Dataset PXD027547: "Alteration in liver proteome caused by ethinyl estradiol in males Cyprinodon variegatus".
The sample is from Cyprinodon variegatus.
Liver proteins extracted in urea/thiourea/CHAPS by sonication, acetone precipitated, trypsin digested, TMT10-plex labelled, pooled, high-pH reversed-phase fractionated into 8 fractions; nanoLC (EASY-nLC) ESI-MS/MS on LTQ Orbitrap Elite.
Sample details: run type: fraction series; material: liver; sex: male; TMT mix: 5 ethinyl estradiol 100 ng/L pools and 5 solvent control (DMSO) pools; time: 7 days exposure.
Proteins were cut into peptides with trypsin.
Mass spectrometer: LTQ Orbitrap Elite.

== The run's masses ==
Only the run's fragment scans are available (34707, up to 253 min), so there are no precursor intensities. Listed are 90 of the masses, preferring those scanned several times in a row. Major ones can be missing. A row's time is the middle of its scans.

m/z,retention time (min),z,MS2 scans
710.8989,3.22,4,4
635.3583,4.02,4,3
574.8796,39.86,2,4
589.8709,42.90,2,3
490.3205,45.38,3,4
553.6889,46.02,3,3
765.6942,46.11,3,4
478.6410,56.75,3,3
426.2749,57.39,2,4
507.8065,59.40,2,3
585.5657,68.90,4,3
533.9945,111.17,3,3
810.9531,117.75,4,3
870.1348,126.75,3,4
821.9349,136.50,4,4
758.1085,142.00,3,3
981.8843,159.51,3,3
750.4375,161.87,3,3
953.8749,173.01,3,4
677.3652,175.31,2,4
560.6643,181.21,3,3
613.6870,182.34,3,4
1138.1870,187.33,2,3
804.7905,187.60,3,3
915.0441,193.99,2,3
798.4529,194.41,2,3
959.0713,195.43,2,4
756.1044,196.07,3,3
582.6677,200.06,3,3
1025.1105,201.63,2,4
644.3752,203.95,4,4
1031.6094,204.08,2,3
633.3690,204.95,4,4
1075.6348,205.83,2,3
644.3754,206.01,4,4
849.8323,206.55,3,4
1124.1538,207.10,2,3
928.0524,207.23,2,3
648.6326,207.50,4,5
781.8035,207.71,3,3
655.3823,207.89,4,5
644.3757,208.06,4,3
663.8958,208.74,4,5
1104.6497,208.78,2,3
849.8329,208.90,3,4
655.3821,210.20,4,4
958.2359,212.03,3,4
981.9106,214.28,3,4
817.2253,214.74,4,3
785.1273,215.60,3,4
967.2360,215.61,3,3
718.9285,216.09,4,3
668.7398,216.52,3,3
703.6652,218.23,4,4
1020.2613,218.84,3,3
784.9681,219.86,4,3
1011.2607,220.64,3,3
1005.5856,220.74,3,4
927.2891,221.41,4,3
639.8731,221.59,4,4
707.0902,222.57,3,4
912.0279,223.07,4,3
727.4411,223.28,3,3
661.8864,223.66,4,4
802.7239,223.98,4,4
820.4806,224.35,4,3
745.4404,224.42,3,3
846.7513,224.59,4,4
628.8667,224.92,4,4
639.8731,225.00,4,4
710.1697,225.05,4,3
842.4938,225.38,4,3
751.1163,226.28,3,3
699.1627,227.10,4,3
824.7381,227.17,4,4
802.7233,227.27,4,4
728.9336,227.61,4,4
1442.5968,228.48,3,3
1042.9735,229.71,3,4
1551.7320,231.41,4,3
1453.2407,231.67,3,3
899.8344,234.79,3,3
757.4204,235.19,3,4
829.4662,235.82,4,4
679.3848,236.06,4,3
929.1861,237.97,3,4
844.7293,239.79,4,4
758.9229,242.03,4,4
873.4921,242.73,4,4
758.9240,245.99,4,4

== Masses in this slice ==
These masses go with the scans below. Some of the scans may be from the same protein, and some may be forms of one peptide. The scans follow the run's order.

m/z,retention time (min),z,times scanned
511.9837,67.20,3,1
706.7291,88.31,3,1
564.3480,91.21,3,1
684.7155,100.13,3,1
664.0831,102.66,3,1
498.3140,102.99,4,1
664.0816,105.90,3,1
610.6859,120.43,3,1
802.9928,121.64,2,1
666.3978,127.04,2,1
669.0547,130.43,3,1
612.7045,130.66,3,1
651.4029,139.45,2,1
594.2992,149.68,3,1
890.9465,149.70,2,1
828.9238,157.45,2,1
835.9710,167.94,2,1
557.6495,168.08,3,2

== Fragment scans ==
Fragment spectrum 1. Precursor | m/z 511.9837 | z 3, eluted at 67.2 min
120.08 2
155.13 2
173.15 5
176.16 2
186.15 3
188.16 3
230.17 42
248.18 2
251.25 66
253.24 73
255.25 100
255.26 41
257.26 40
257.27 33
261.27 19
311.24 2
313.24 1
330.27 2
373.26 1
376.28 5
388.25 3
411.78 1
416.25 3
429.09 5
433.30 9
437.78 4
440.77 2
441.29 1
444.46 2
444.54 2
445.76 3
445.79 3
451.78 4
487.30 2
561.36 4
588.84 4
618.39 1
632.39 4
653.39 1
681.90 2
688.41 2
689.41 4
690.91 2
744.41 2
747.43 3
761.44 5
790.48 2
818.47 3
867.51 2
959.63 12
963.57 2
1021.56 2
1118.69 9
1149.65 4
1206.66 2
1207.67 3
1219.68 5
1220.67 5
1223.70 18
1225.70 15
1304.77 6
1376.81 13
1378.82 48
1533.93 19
Top hit: [TMT6plex]-WK[TMT6plex]EAQGK[TMT6plex] (90%)
Peak assignments: 230.17 -> cleaved tag | 376.28 -> y1 | 388.25 -> a1 | 416.25 -> b1 | 433.30 -> y2 | 451.78 -> b3++ | 487.30 -> b4++ | 561.36 -> y3 | 632.39 -> y4 | 744.41 -> y5-NH3 | 761.44 -> y5 | 1118.69 -> y6 | 1533.93 -> precursor

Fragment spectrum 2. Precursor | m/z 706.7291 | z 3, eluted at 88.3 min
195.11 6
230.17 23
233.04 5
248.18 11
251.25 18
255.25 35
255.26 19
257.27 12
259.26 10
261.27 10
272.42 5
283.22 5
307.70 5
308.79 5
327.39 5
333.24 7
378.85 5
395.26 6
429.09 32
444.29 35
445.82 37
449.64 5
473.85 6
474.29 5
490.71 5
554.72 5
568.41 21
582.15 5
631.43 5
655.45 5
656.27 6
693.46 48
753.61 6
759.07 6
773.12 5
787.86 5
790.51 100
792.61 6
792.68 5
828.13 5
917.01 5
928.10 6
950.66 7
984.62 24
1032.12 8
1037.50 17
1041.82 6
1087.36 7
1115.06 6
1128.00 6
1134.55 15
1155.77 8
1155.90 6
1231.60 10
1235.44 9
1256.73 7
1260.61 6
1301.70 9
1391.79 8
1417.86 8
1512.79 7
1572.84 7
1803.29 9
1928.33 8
Top hit: [TMT6plex]-RPLPPPPPPPPSSYYAR (90%)
Peak assignments: 230.17 -> cleaved tag | 444.29 -> b6++ | 568.41 -> a3 | 693.46 -> b4 | 790.51 -> b5 | 984.62 -> b7 | 1037.50 -> y9 | 1231.60 -> y11

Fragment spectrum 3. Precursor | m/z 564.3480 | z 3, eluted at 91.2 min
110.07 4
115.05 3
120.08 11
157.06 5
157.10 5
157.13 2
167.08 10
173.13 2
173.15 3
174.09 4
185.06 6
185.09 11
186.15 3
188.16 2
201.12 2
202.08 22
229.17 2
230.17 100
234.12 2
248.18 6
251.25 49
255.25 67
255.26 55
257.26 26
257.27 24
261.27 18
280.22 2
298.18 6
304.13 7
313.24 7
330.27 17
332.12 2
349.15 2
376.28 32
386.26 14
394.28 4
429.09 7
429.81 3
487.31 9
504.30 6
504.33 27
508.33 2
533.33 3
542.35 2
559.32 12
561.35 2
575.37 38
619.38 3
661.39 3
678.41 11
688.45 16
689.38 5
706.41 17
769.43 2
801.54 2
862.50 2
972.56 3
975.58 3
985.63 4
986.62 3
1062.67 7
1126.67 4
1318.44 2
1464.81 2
Top hit: SNFK[TMT6plex]PSLLAQK[TMT6plex] (99%)
Peak assignments: 120.08 -> imm F | 174.09 -> a2 | 185.06 -> b2-NH3 | 202.08 -> b2 | 230.17 -> cleaved tag | 298.18 -> int(PSL) | 332.12 -> b3-NH3 | 349.15 -> b3 | 376.28 -> y1 | 487.31 -> y2-NH3 | 504.33 -> y2 | 542.35 -> int(K[TMT6plex]PS) | 575.37 -> y3 | 619.38 -> int(NFK[TMT6plex]) | 678.41 -> a4 | 688.45 -> y4 | 689.38 -> b4-NH3 | 706.41 -> b4 | 801.54 -> y5 | 985.63 -> y7

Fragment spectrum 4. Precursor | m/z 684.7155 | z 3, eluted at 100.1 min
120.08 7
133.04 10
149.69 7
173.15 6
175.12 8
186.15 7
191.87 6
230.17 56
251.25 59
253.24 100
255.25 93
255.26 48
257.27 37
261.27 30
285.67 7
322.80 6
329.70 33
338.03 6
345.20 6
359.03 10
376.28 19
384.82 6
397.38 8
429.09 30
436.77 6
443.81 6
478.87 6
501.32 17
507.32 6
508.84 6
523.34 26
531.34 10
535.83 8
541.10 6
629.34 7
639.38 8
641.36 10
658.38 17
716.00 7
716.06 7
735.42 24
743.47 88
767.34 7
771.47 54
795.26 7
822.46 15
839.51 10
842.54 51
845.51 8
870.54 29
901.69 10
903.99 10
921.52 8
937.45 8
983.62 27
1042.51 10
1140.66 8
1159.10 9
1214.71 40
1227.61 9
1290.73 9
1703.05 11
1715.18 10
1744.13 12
Top hit: [TMT6plex]-RGTNLVLSC[Carbamidomethyl]SPDFK[TMT6plex] (99%)
Peak assignments: 120.08 -> imm F | 133.04 -> imm C(cam) | 230.17 -> cleaved tag | 329.70 -> b4++ | 376.28 -> y1 | 523.34 -> y2 | 535.83 -> b8++ | 641.36 -> b4-NH3 | 658.38 -> b4 | 735.42 -> y4 | 743.47 -> a5 | 771.47 -> b5 | 822.46 -> y5 | 842.54 -> a6 | 870.54 -> b6 | 983.62 -> b7

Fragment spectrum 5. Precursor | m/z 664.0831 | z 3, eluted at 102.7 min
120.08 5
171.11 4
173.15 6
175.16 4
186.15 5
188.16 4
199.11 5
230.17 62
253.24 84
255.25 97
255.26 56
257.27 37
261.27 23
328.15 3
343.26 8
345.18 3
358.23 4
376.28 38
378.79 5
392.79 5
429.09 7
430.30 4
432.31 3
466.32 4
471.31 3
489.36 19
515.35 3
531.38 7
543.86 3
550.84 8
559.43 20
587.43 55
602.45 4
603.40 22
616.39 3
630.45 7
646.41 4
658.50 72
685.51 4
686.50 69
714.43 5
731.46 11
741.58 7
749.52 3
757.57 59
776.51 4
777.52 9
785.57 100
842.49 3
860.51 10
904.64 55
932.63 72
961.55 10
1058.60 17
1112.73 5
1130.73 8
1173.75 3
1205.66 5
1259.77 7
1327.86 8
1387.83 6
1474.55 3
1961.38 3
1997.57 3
Top hit: [TMT6plex]-K[TMT6plex]VVFPTEQNLK[TMT6plex] (99%)
Peak assignments: 120.08 -> imm F | 171.11 -> int(PT-CO) | 199.11 -> int(PT) | 230.17 -> cleaved tag | 328.15 -> int(PTE) | 376.28 -> y1 | 489.36 -> y2 | 515.35 -> b5++ | 559.43 -> a1 | 587.43 -> b1 | 603.40 -> y3 | 658.50 -> a2 | 686.50 -> b2 | 714.43 -> y4-NH3 | 731.46 -> y4 | 757.57 -> a3 | 785.57 -> b3 | 842.49 -> y5-H2O | 860.51 -> y5 | 904.64 -> a4 | 932.63 -> b4 | 961.55 -> y6 | 1058.60 -> y7 | 1112.73 -> b6-H2O | 1130.73 -> b6 | 1205.66 -> y8 | 1259.77 -> b7 | 1387.83 -> b8

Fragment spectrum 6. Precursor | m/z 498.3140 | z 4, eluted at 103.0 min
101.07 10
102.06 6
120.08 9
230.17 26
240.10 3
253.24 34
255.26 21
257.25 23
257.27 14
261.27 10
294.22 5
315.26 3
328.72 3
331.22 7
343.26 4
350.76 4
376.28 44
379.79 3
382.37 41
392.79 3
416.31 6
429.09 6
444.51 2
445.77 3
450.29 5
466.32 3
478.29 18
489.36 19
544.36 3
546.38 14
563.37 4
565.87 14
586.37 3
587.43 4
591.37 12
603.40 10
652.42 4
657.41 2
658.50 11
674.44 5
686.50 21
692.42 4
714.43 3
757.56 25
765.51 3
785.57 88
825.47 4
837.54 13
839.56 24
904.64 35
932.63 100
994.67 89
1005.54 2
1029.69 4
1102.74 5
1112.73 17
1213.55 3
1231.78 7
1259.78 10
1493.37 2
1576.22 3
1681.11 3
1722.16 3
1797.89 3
The same neutral mass as scan 5, in a different charge state and at about the same time. Recurring here: scan 5's b1, b2, b3, b4, b7, y1, y2 and y3.
Top hit: [TMT6plex]-K[TMT6plex]VVFPTEQNLK[TMT6plex] (99%)
Peak assignments: 101.07 -> imm Q | 102.06 -> imm E | 120.08 -> imm F | 230.17 -> cleaved tag | 294.22 -> b1++ | 376.28 -> y1 | 489.36 -> y2 | 565.87 -> b6++ | 586.37 -> y3-NH3 | 587.43 -> b1 | 603.40 -> y3 | 658.50 -> a2 | 686.50 -> b2 | 714.43 -> y4-NH3 | 757.56 -> a3 | 785.57 -> b3 | 904.64 -> a4 | 932.63 -> b4 | 1029.69 -> b5 | 1112.73 -> b6-H2O | 1231.78 -> a7 | 1259.78 -> b7

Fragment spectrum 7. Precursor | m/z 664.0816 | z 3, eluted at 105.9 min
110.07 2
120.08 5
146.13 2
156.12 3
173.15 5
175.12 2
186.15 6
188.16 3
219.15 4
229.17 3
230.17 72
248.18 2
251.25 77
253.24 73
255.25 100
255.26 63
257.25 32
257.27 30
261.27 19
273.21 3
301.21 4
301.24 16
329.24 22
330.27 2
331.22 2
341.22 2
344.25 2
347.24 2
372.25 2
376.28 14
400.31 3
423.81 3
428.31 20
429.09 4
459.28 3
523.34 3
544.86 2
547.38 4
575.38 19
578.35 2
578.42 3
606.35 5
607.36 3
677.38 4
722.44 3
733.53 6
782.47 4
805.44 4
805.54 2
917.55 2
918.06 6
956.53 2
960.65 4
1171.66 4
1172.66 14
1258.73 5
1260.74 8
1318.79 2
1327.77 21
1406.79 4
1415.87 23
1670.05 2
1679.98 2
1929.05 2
Top hit: [TMT6plex]-VVFPTEQNLK[TMT6plex]K[TMT6plex] (99%)
Peak assignments: 120.08 -> imm F | 230.17 -> cleaved tag | 301.24 -> a1 | 329.24 -> b1 | 376.28 -> y1 | 400.31 -> a2 | 423.81 -> y3++ | 428.31 -> b2 | 544.86 -> y5++ | 547.38 -> a3 | 575.38 -> b3 | 733.53 -> y2 | 960.65 -> y4 | 1415.87 -> y8

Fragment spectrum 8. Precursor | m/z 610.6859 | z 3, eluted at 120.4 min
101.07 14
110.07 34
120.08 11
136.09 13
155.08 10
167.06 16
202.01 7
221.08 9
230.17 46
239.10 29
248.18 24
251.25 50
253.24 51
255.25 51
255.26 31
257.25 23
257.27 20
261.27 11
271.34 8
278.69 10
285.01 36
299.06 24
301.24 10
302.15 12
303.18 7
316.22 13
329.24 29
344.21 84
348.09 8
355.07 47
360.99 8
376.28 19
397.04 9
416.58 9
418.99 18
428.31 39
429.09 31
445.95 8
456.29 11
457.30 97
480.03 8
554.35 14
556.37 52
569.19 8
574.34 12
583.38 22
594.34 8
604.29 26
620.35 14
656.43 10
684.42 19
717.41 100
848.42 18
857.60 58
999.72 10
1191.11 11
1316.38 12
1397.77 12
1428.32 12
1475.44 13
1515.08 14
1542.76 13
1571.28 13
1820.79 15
Top hit: [TMT6plex]-VVQQSQTIPGFLQR (99%)
Peak assignments: 101.07 -> imm Q | 120.08 -> imm F | 230.17 -> cleaved tag | 301.24 -> a1 | 303.18 -> y2 | 329.24 -> b1 | 428.31 -> b2 | 556.37 -> b3 | 620.35 -> y5 | 656.43 -> a4 | 684.42 -> b4 | 717.41 -> y6 | 1397.77 -> b11-NH3

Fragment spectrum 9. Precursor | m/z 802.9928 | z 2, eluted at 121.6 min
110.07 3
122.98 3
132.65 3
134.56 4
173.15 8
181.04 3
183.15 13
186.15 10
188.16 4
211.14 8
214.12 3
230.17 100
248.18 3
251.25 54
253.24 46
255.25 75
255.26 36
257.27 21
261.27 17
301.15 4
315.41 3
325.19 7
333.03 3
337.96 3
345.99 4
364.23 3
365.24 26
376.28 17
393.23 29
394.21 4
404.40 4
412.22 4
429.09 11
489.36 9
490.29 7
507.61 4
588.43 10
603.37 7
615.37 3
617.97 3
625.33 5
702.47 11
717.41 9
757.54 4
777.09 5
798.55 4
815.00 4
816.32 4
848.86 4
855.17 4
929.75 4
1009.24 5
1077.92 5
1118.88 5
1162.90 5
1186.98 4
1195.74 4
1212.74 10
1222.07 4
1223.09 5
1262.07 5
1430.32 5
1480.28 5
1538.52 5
Top hit: [TMT6plex]-YPINSVNVLK[TMT6plex] (99%)
Peak assignments: 230.17 -> cleaved tag | 365.24 -> a1 | 376.28 -> y1 | 393.23 -> b1 | 489.36 -> y2 | 490.29 -> b2 | 588.43 -> y3 | 603.37 -> b3 | 702.47 -> y4 | 717.41 -> b4

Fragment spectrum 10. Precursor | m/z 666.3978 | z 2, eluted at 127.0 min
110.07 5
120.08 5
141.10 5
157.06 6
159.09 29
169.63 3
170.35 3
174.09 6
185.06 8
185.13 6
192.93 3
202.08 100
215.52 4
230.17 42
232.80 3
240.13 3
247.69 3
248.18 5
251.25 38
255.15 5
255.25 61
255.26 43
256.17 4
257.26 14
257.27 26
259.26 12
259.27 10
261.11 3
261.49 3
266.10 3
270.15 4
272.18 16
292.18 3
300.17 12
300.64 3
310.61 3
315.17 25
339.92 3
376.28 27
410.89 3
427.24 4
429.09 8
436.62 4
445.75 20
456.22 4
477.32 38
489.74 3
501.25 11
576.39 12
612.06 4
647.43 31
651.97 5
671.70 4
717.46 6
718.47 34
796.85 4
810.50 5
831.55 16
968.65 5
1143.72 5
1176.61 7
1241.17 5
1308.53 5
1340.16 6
Top hit: SNIWLAAVTK[TMT6plex] (99%)
Peak assignments: 159.09 -> imm W | 174.09 -> a2 | 185.06 -> b2-NH3 | 185.13 -> int(LA) | 202.08 -> b2 | 230.17 -> cleaved tag | 256.17 -> int(LAA) | 272.18 -> int(IW-CO) | 300.17 -> int(IW) | 315.17 -> b3 | 376.28 -> y1 | 477.32 -> y2 | 501.25 -> b4 | 576.39 -> y3 | 647.43 -> y4 | 718.47 -> y5 | 831.55 -> y6

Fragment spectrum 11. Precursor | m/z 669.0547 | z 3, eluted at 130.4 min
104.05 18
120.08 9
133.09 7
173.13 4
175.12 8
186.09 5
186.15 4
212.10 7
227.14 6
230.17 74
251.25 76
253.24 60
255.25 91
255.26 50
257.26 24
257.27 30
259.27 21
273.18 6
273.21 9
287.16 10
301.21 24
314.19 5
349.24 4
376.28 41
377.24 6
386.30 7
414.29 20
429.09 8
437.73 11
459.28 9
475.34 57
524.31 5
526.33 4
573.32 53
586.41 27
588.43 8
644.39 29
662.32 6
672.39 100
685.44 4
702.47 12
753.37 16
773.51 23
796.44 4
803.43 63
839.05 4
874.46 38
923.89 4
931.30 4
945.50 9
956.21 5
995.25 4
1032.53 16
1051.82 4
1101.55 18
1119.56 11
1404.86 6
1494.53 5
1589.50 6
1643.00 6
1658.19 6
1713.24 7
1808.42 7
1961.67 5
Top hit: [TMT6plex]-TQNVMAASSIANIVK[TMT6plex] (99%)
Peak assignments: 104.05 -> imm M | 230.17 -> cleaved tag | 376.28 -> y1 | 459.28 -> b2 | 475.34 -> y2 | 573.32 -> b3 | 588.43 -> y3 | 644.39 -> a4 | 672.39 -> b4 | 685.44 -> y4-NH3 | 702.47 -> y4 | 773.51 -> y5 | 803.43 -> b5 | 874.46 -> b6 | 945.50 -> b7 | 1032.53 -> b8 | 1101.55 -> b9-H2O | 1119.56 -> b9

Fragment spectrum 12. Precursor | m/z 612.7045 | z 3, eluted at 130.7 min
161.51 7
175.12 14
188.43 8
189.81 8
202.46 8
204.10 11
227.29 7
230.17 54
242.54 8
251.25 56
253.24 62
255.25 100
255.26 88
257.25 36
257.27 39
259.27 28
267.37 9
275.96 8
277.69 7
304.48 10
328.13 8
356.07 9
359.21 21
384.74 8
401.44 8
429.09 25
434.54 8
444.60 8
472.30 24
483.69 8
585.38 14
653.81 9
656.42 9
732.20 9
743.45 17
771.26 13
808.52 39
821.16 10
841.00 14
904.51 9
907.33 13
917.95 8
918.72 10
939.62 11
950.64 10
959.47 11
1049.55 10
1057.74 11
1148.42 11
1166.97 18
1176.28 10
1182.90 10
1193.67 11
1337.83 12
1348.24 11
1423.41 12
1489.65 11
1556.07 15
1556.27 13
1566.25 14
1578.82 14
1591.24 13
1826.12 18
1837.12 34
Top hit: [TMT6plex]-ELIASLGDIYK[TMT6plex]R (90%)
Peak assignments: 175.12 -> y1 | 230.17 -> cleaved tag | 359.21 -> b1 | 472.30 -> b2 | 585.38 -> b3 | 656.42 -> b4 | 743.45 -> b5 | 808.52 -> y4

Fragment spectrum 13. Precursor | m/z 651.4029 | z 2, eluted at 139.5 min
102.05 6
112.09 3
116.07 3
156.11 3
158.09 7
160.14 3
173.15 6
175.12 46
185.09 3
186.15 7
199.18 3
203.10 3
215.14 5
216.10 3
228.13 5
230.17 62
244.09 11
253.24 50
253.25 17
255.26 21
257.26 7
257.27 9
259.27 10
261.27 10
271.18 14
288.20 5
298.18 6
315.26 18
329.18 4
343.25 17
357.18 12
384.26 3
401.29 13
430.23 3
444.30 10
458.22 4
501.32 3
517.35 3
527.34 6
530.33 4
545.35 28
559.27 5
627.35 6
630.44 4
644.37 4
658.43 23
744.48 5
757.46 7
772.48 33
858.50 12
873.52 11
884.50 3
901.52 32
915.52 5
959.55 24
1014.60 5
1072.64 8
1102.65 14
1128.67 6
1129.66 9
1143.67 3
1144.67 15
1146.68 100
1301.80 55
Top hit: [TMT6plex]-ITTLNELLR (99%)
Peak assignments: 102.05 -> imm E | 112.09 -> imm R-NH3 | 158.09 -> y1-NH3 | 175.12 -> y1 | 230.17 -> cleaved tag | 271.18 -> y2-NH3 | 288.20 -> y2 | 315.26 -> a1 | 329.18 -> int(TLN) | 343.25 -> b1 | 357.18 -> int(LNE) | 384.26 -> y3-NH3 | 401.29 -> y3 | 430.23 -> int(TTLN) | 444.30 -> b2 | 458.22 -> int(TLNE) | 517.35 -> a3 | 527.34 -> b3-H2O | 530.33 -> y4 | 545.35 -> b3 | 627.35 -> y5-NH3 | 630.44 -> a4 | 644.37 -> y5 | 658.43 -> b4 | 744.48 -> a5 | 757.46 -> y6 | 772.48 -> b5 | 858.50 -> y7 | 873.52 -> a6 | 884.50 -> b6-NH3 | 901.52 -> b6 | 959.55 -> y8 | 1014.60 -> b7 | 1301.80 -> precursor

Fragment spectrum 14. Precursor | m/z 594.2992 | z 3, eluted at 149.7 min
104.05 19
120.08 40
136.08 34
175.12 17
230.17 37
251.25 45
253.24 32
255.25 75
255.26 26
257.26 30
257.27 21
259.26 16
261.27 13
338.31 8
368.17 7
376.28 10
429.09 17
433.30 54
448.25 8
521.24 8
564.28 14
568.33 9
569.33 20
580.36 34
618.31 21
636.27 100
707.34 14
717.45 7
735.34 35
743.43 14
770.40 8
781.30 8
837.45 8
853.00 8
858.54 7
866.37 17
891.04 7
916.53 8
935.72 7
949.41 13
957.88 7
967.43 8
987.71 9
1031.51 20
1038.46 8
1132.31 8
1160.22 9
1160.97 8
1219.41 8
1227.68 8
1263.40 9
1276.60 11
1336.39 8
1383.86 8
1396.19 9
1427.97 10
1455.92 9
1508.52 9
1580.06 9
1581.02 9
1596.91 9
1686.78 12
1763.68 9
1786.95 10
Top hit: [TMT6plex]-MC[Carbamidomethyl]DVMTAYFGK[TMT6plex] (99%)
Peak assignments: 104.05 -> imm M | 120.08 -> imm F | 136.08 -> imm Y | 230.17 -> cleaved tag | 376.28 -> y1 | 433.30 -> y2 | 521.24 -> b2 | 580.36 -> y3 | 636.27 -> b3 | 707.34 -> a4 | 735.34 -> b4 | 743.43 -> y4 | 866.37 -> b5 | 949.41 -> b6-H2O | 967.43 -> b6 | 1038.46 -> b7

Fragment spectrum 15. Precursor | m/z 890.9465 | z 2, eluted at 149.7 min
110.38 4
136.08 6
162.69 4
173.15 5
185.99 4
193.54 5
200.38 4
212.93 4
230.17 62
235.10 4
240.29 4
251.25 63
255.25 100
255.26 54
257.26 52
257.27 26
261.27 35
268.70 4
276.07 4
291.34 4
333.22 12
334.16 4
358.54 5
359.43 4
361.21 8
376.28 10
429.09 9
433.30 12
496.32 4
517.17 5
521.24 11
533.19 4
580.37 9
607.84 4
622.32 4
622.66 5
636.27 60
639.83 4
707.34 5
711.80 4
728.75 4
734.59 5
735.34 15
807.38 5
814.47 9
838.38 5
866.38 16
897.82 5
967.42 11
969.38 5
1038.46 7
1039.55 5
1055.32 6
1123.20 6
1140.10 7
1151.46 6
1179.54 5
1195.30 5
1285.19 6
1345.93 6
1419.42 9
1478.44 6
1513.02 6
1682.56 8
Same neutral mass as scan 14, at another charge and at about the same time. Shared peaks include scan 14's b3, b4, b5, b6, b7, y1, y2 and y3.
Top hit: [TMT6plex]-MC[Carbamidomethyl]DVMTAYFGK[TMT6plex] (99%)
Peak assignments: 136.08 -> imm Y | 230.17 -> cleaved tag | 333.22 -> a1 | 361.21 -> b1 | 376.28 -> y1 | 433.30 -> y2 | 521.24 -> b2 | 580.37 -> y3 | 622.32 -> y9-NH3++ | 636.27 -> b3 | 707.34 -> a4 | 735.34 -> b4 | 814.47 -> y5 | 866.38 -> b5 | 967.42 -> b6 | 1038.46 -> b7

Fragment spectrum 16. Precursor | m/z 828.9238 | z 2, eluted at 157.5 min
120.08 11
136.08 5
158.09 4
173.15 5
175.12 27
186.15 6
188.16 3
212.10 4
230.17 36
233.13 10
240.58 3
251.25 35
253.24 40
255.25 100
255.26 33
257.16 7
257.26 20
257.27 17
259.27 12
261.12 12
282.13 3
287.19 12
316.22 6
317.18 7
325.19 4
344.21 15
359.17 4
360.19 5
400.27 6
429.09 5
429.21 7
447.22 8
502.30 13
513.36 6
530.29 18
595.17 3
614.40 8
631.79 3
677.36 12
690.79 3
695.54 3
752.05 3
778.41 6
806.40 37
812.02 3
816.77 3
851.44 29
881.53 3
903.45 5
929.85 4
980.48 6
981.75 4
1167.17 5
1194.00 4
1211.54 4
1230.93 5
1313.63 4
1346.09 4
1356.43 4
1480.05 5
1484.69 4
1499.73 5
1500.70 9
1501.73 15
Top hit: [TMT6plex]-NWFEPYVSMVR (99%)
Peak assignments: 120.08 -> imm F | 136.08 -> imm Y | 158.09 -> y1-NH3 | 175.12 -> y1 | 230.17 -> cleaved tag | 257.16 -> y2-NH3 | 316.22 -> a1 | 344.21 -> b1 | 360.19 -> int(PYV) | 447.22 -> int(PYVS) | 502.30 -> a2 | 530.29 -> b2 | 677.36 -> b3 | 778.41 -> a4 | 806.40 -> b4 | 851.44 -> y7 | 903.45 -> b5 | 980.48 -> y8 | 1313.63 -> y10

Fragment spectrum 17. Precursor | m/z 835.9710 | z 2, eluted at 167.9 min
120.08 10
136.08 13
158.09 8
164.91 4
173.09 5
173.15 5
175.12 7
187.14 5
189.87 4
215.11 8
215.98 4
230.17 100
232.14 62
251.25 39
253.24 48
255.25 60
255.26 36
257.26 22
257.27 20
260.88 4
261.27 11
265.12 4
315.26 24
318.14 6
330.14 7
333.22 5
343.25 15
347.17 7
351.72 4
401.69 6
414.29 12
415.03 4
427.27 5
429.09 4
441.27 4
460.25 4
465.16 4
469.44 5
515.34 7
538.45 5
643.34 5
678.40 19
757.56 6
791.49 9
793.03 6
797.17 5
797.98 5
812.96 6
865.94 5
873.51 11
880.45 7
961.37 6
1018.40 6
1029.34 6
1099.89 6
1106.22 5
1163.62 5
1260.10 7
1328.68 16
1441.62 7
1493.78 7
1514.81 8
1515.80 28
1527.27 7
Top hit: [TMT6plex]-IATYITAFTLDGR (99%)
Peak assignments: 120.08 -> imm F | 136.08 -> imm Y | 158.09 -> y1-NH3 | 175.12 -> y1 | 215.11 -> y2-NH3 | 230.17 -> cleaved tag | 232.14 -> y2 | 315.26 -> a1 | 330.14 -> y3-NH3 | 343.25 -> b1 | 347.17 -> y3 | 414.29 -> b2 | 460.25 -> y4 | 515.34 -> b3 | 678.40 -> b4 | 791.49 -> b5 | 880.45 -> y8 | 1328.68 -> y12

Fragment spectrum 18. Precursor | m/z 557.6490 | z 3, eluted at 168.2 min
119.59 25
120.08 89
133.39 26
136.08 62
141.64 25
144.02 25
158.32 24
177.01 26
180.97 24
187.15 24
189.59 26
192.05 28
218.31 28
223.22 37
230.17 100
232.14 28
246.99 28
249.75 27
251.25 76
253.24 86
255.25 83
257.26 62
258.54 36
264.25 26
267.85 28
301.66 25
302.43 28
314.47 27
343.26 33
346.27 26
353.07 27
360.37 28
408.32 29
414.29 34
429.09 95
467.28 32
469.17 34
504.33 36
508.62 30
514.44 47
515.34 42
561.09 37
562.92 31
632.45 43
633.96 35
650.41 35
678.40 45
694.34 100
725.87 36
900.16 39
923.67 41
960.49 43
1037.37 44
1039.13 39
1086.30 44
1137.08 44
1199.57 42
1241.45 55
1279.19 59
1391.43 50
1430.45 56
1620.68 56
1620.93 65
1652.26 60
The same neutral mass as scan 17, at another charge and at about the same time. The peaks in common include scan 17's b1, b2, b3, b4 and y2.
Top hit: [TMT6plex]-IATYITAFTLDGR (90%)
Peak assignments: 120.08 -> imm F | 136.08 -> imm Y | 230.17 -> cleaved tag | 232.14 -> y2 | 343.26 -> b1 | 414.29 -> b2 | 515.34 -> b3 | 650.41 -> a4 | 678.40 -> b4

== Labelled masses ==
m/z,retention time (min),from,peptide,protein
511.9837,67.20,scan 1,[TMT6plex]-WK[TMT6plex]EAQGK[TMT6plex],Si:ch211-117n7.7 (A0A3Q2DRQ7)
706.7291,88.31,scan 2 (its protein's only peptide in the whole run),[TMT6plex]-RPLPPPPPPPPSSYYAR,RNA binding motif protein 4.3 (A0A3Q2GF27) (rests on one peptide)
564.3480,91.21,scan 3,SNFK[TMT6plex]PSLLAQK[TMT6plex],Adaptor related protein complex 2 subunit mu 1a (A0A3Q2EHQ2)
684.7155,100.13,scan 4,[TMT6plex]-RGTNLVLSC[Carbamidomethyl]SPDFK[TMT6plex],Soluble calcium-activated nucleotidase 1 (A0A3Q2E1T9)
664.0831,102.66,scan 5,[TMT6plex]-K[TMT6plex]VVFPTEQNLK[TMT6plex],Si:ch211-117n7.7 (A0A3Q2DRQ7)
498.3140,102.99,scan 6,[TMT6plex]-K[TMT6plex]VVFPTEQNLK[TMT6plex],Si:ch211-117n7.7 (A0A3Q2DRQ7)
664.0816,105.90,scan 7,[TMT6plex]-VVFPTEQNLK[TMT6plex]K[TMT6plex],Si:ch211-117n7.7 (A0A3Q2DRQ7)
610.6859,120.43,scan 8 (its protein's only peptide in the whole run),[TMT6plex]-VVQQSQTIPGFLQR,HEAT repeat containing 3 (A0A3Q2GQ23) (rests on one peptide)
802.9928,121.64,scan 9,[TMT6plex]-YPINSVNVLK[TMT6plex],T-complex protein 1 subunit alpha (A0A3Q2FD16)
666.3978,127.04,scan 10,SNIWLAAVTK[TMT6plex],Adaptor related protein complex 2 subunit mu 1a (A0A3Q2EHQ2)
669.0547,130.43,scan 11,[TMT6plex]-TQNVMAASSIANIVK[TMT6plex],T-complex protein 1 subunit alpha (A0A3Q2FD16)
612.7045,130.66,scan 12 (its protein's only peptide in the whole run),[TMT6plex]-ELIASLGDIYK[TMT6plex]R,EH-domain containing 3 (A0A3Q2FYR2) (rests on one peptide)
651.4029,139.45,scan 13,[TMT6plex]-ITTLNELLR,Apolipoprotein Ea (A0A3Q2CTE1)
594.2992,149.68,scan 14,[TMT6plex]-MC[Carbamidomethyl]DVMTAYFGK[TMT6plex],Adaptor related protein complex 2 subunit mu 1a (A0A3Q2EHQ2)
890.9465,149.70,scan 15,[TMT6plex]-MC[Carbamidomethyl]DVMTAYFGK[TMT6plex],Adaptor related protein complex 2 subunit mu 1a (A0A3Q2EHQ2)
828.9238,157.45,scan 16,[TMT6plex]-NWFEPYVSMVR,Apolipoprotein Ea (A0A3Q2CTE1)
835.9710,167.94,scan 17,[TMT6plex]-IATYITAFTLDGR,Soluble calcium-activated nucleotidase 1 (A0A3Q2E1T9)
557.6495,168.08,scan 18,[TMT6plex]-IATYITAFTLDGR,Soluble calcium-activated nucleotidase 1 (A0A3Q2E1T9)

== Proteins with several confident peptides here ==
- Scans 1, 5, 6 and 7: 3 peptides of Si:ch211-117n7.7 (A0A3Q2DRQ7). These scans cover residues 90-96 and 205-216 of its 286 residues.
- Scans 3, 10, 14 and 15: 3 peptides of Adaptor related protein complex 2 subunit mu 1a (A0A3Q2EHQ2). These scans cover residues 61-70, 85-95 and 316-326 of its 442 residues.
- Scans 4, 17 and 18: 2 peptides of Soluble calcium-activated nucleotidase 1 (A0A3Q2E1T9). These scans cover residues 339-352 and 394-406 of its 425 residues.
- Scans 9 and 11: 2 peptides of T-complex protein 1 subunit alpha (A0A3Q2FD16). These scans cover residues 22-36 and 193-202 of its 558 residues.
- Scans 13 and 16: 2 peptides of Apolipoprotein Ea (A0A3Q2CTE1). These scans cover residues 209-217 and 258-268 of its 271 residues.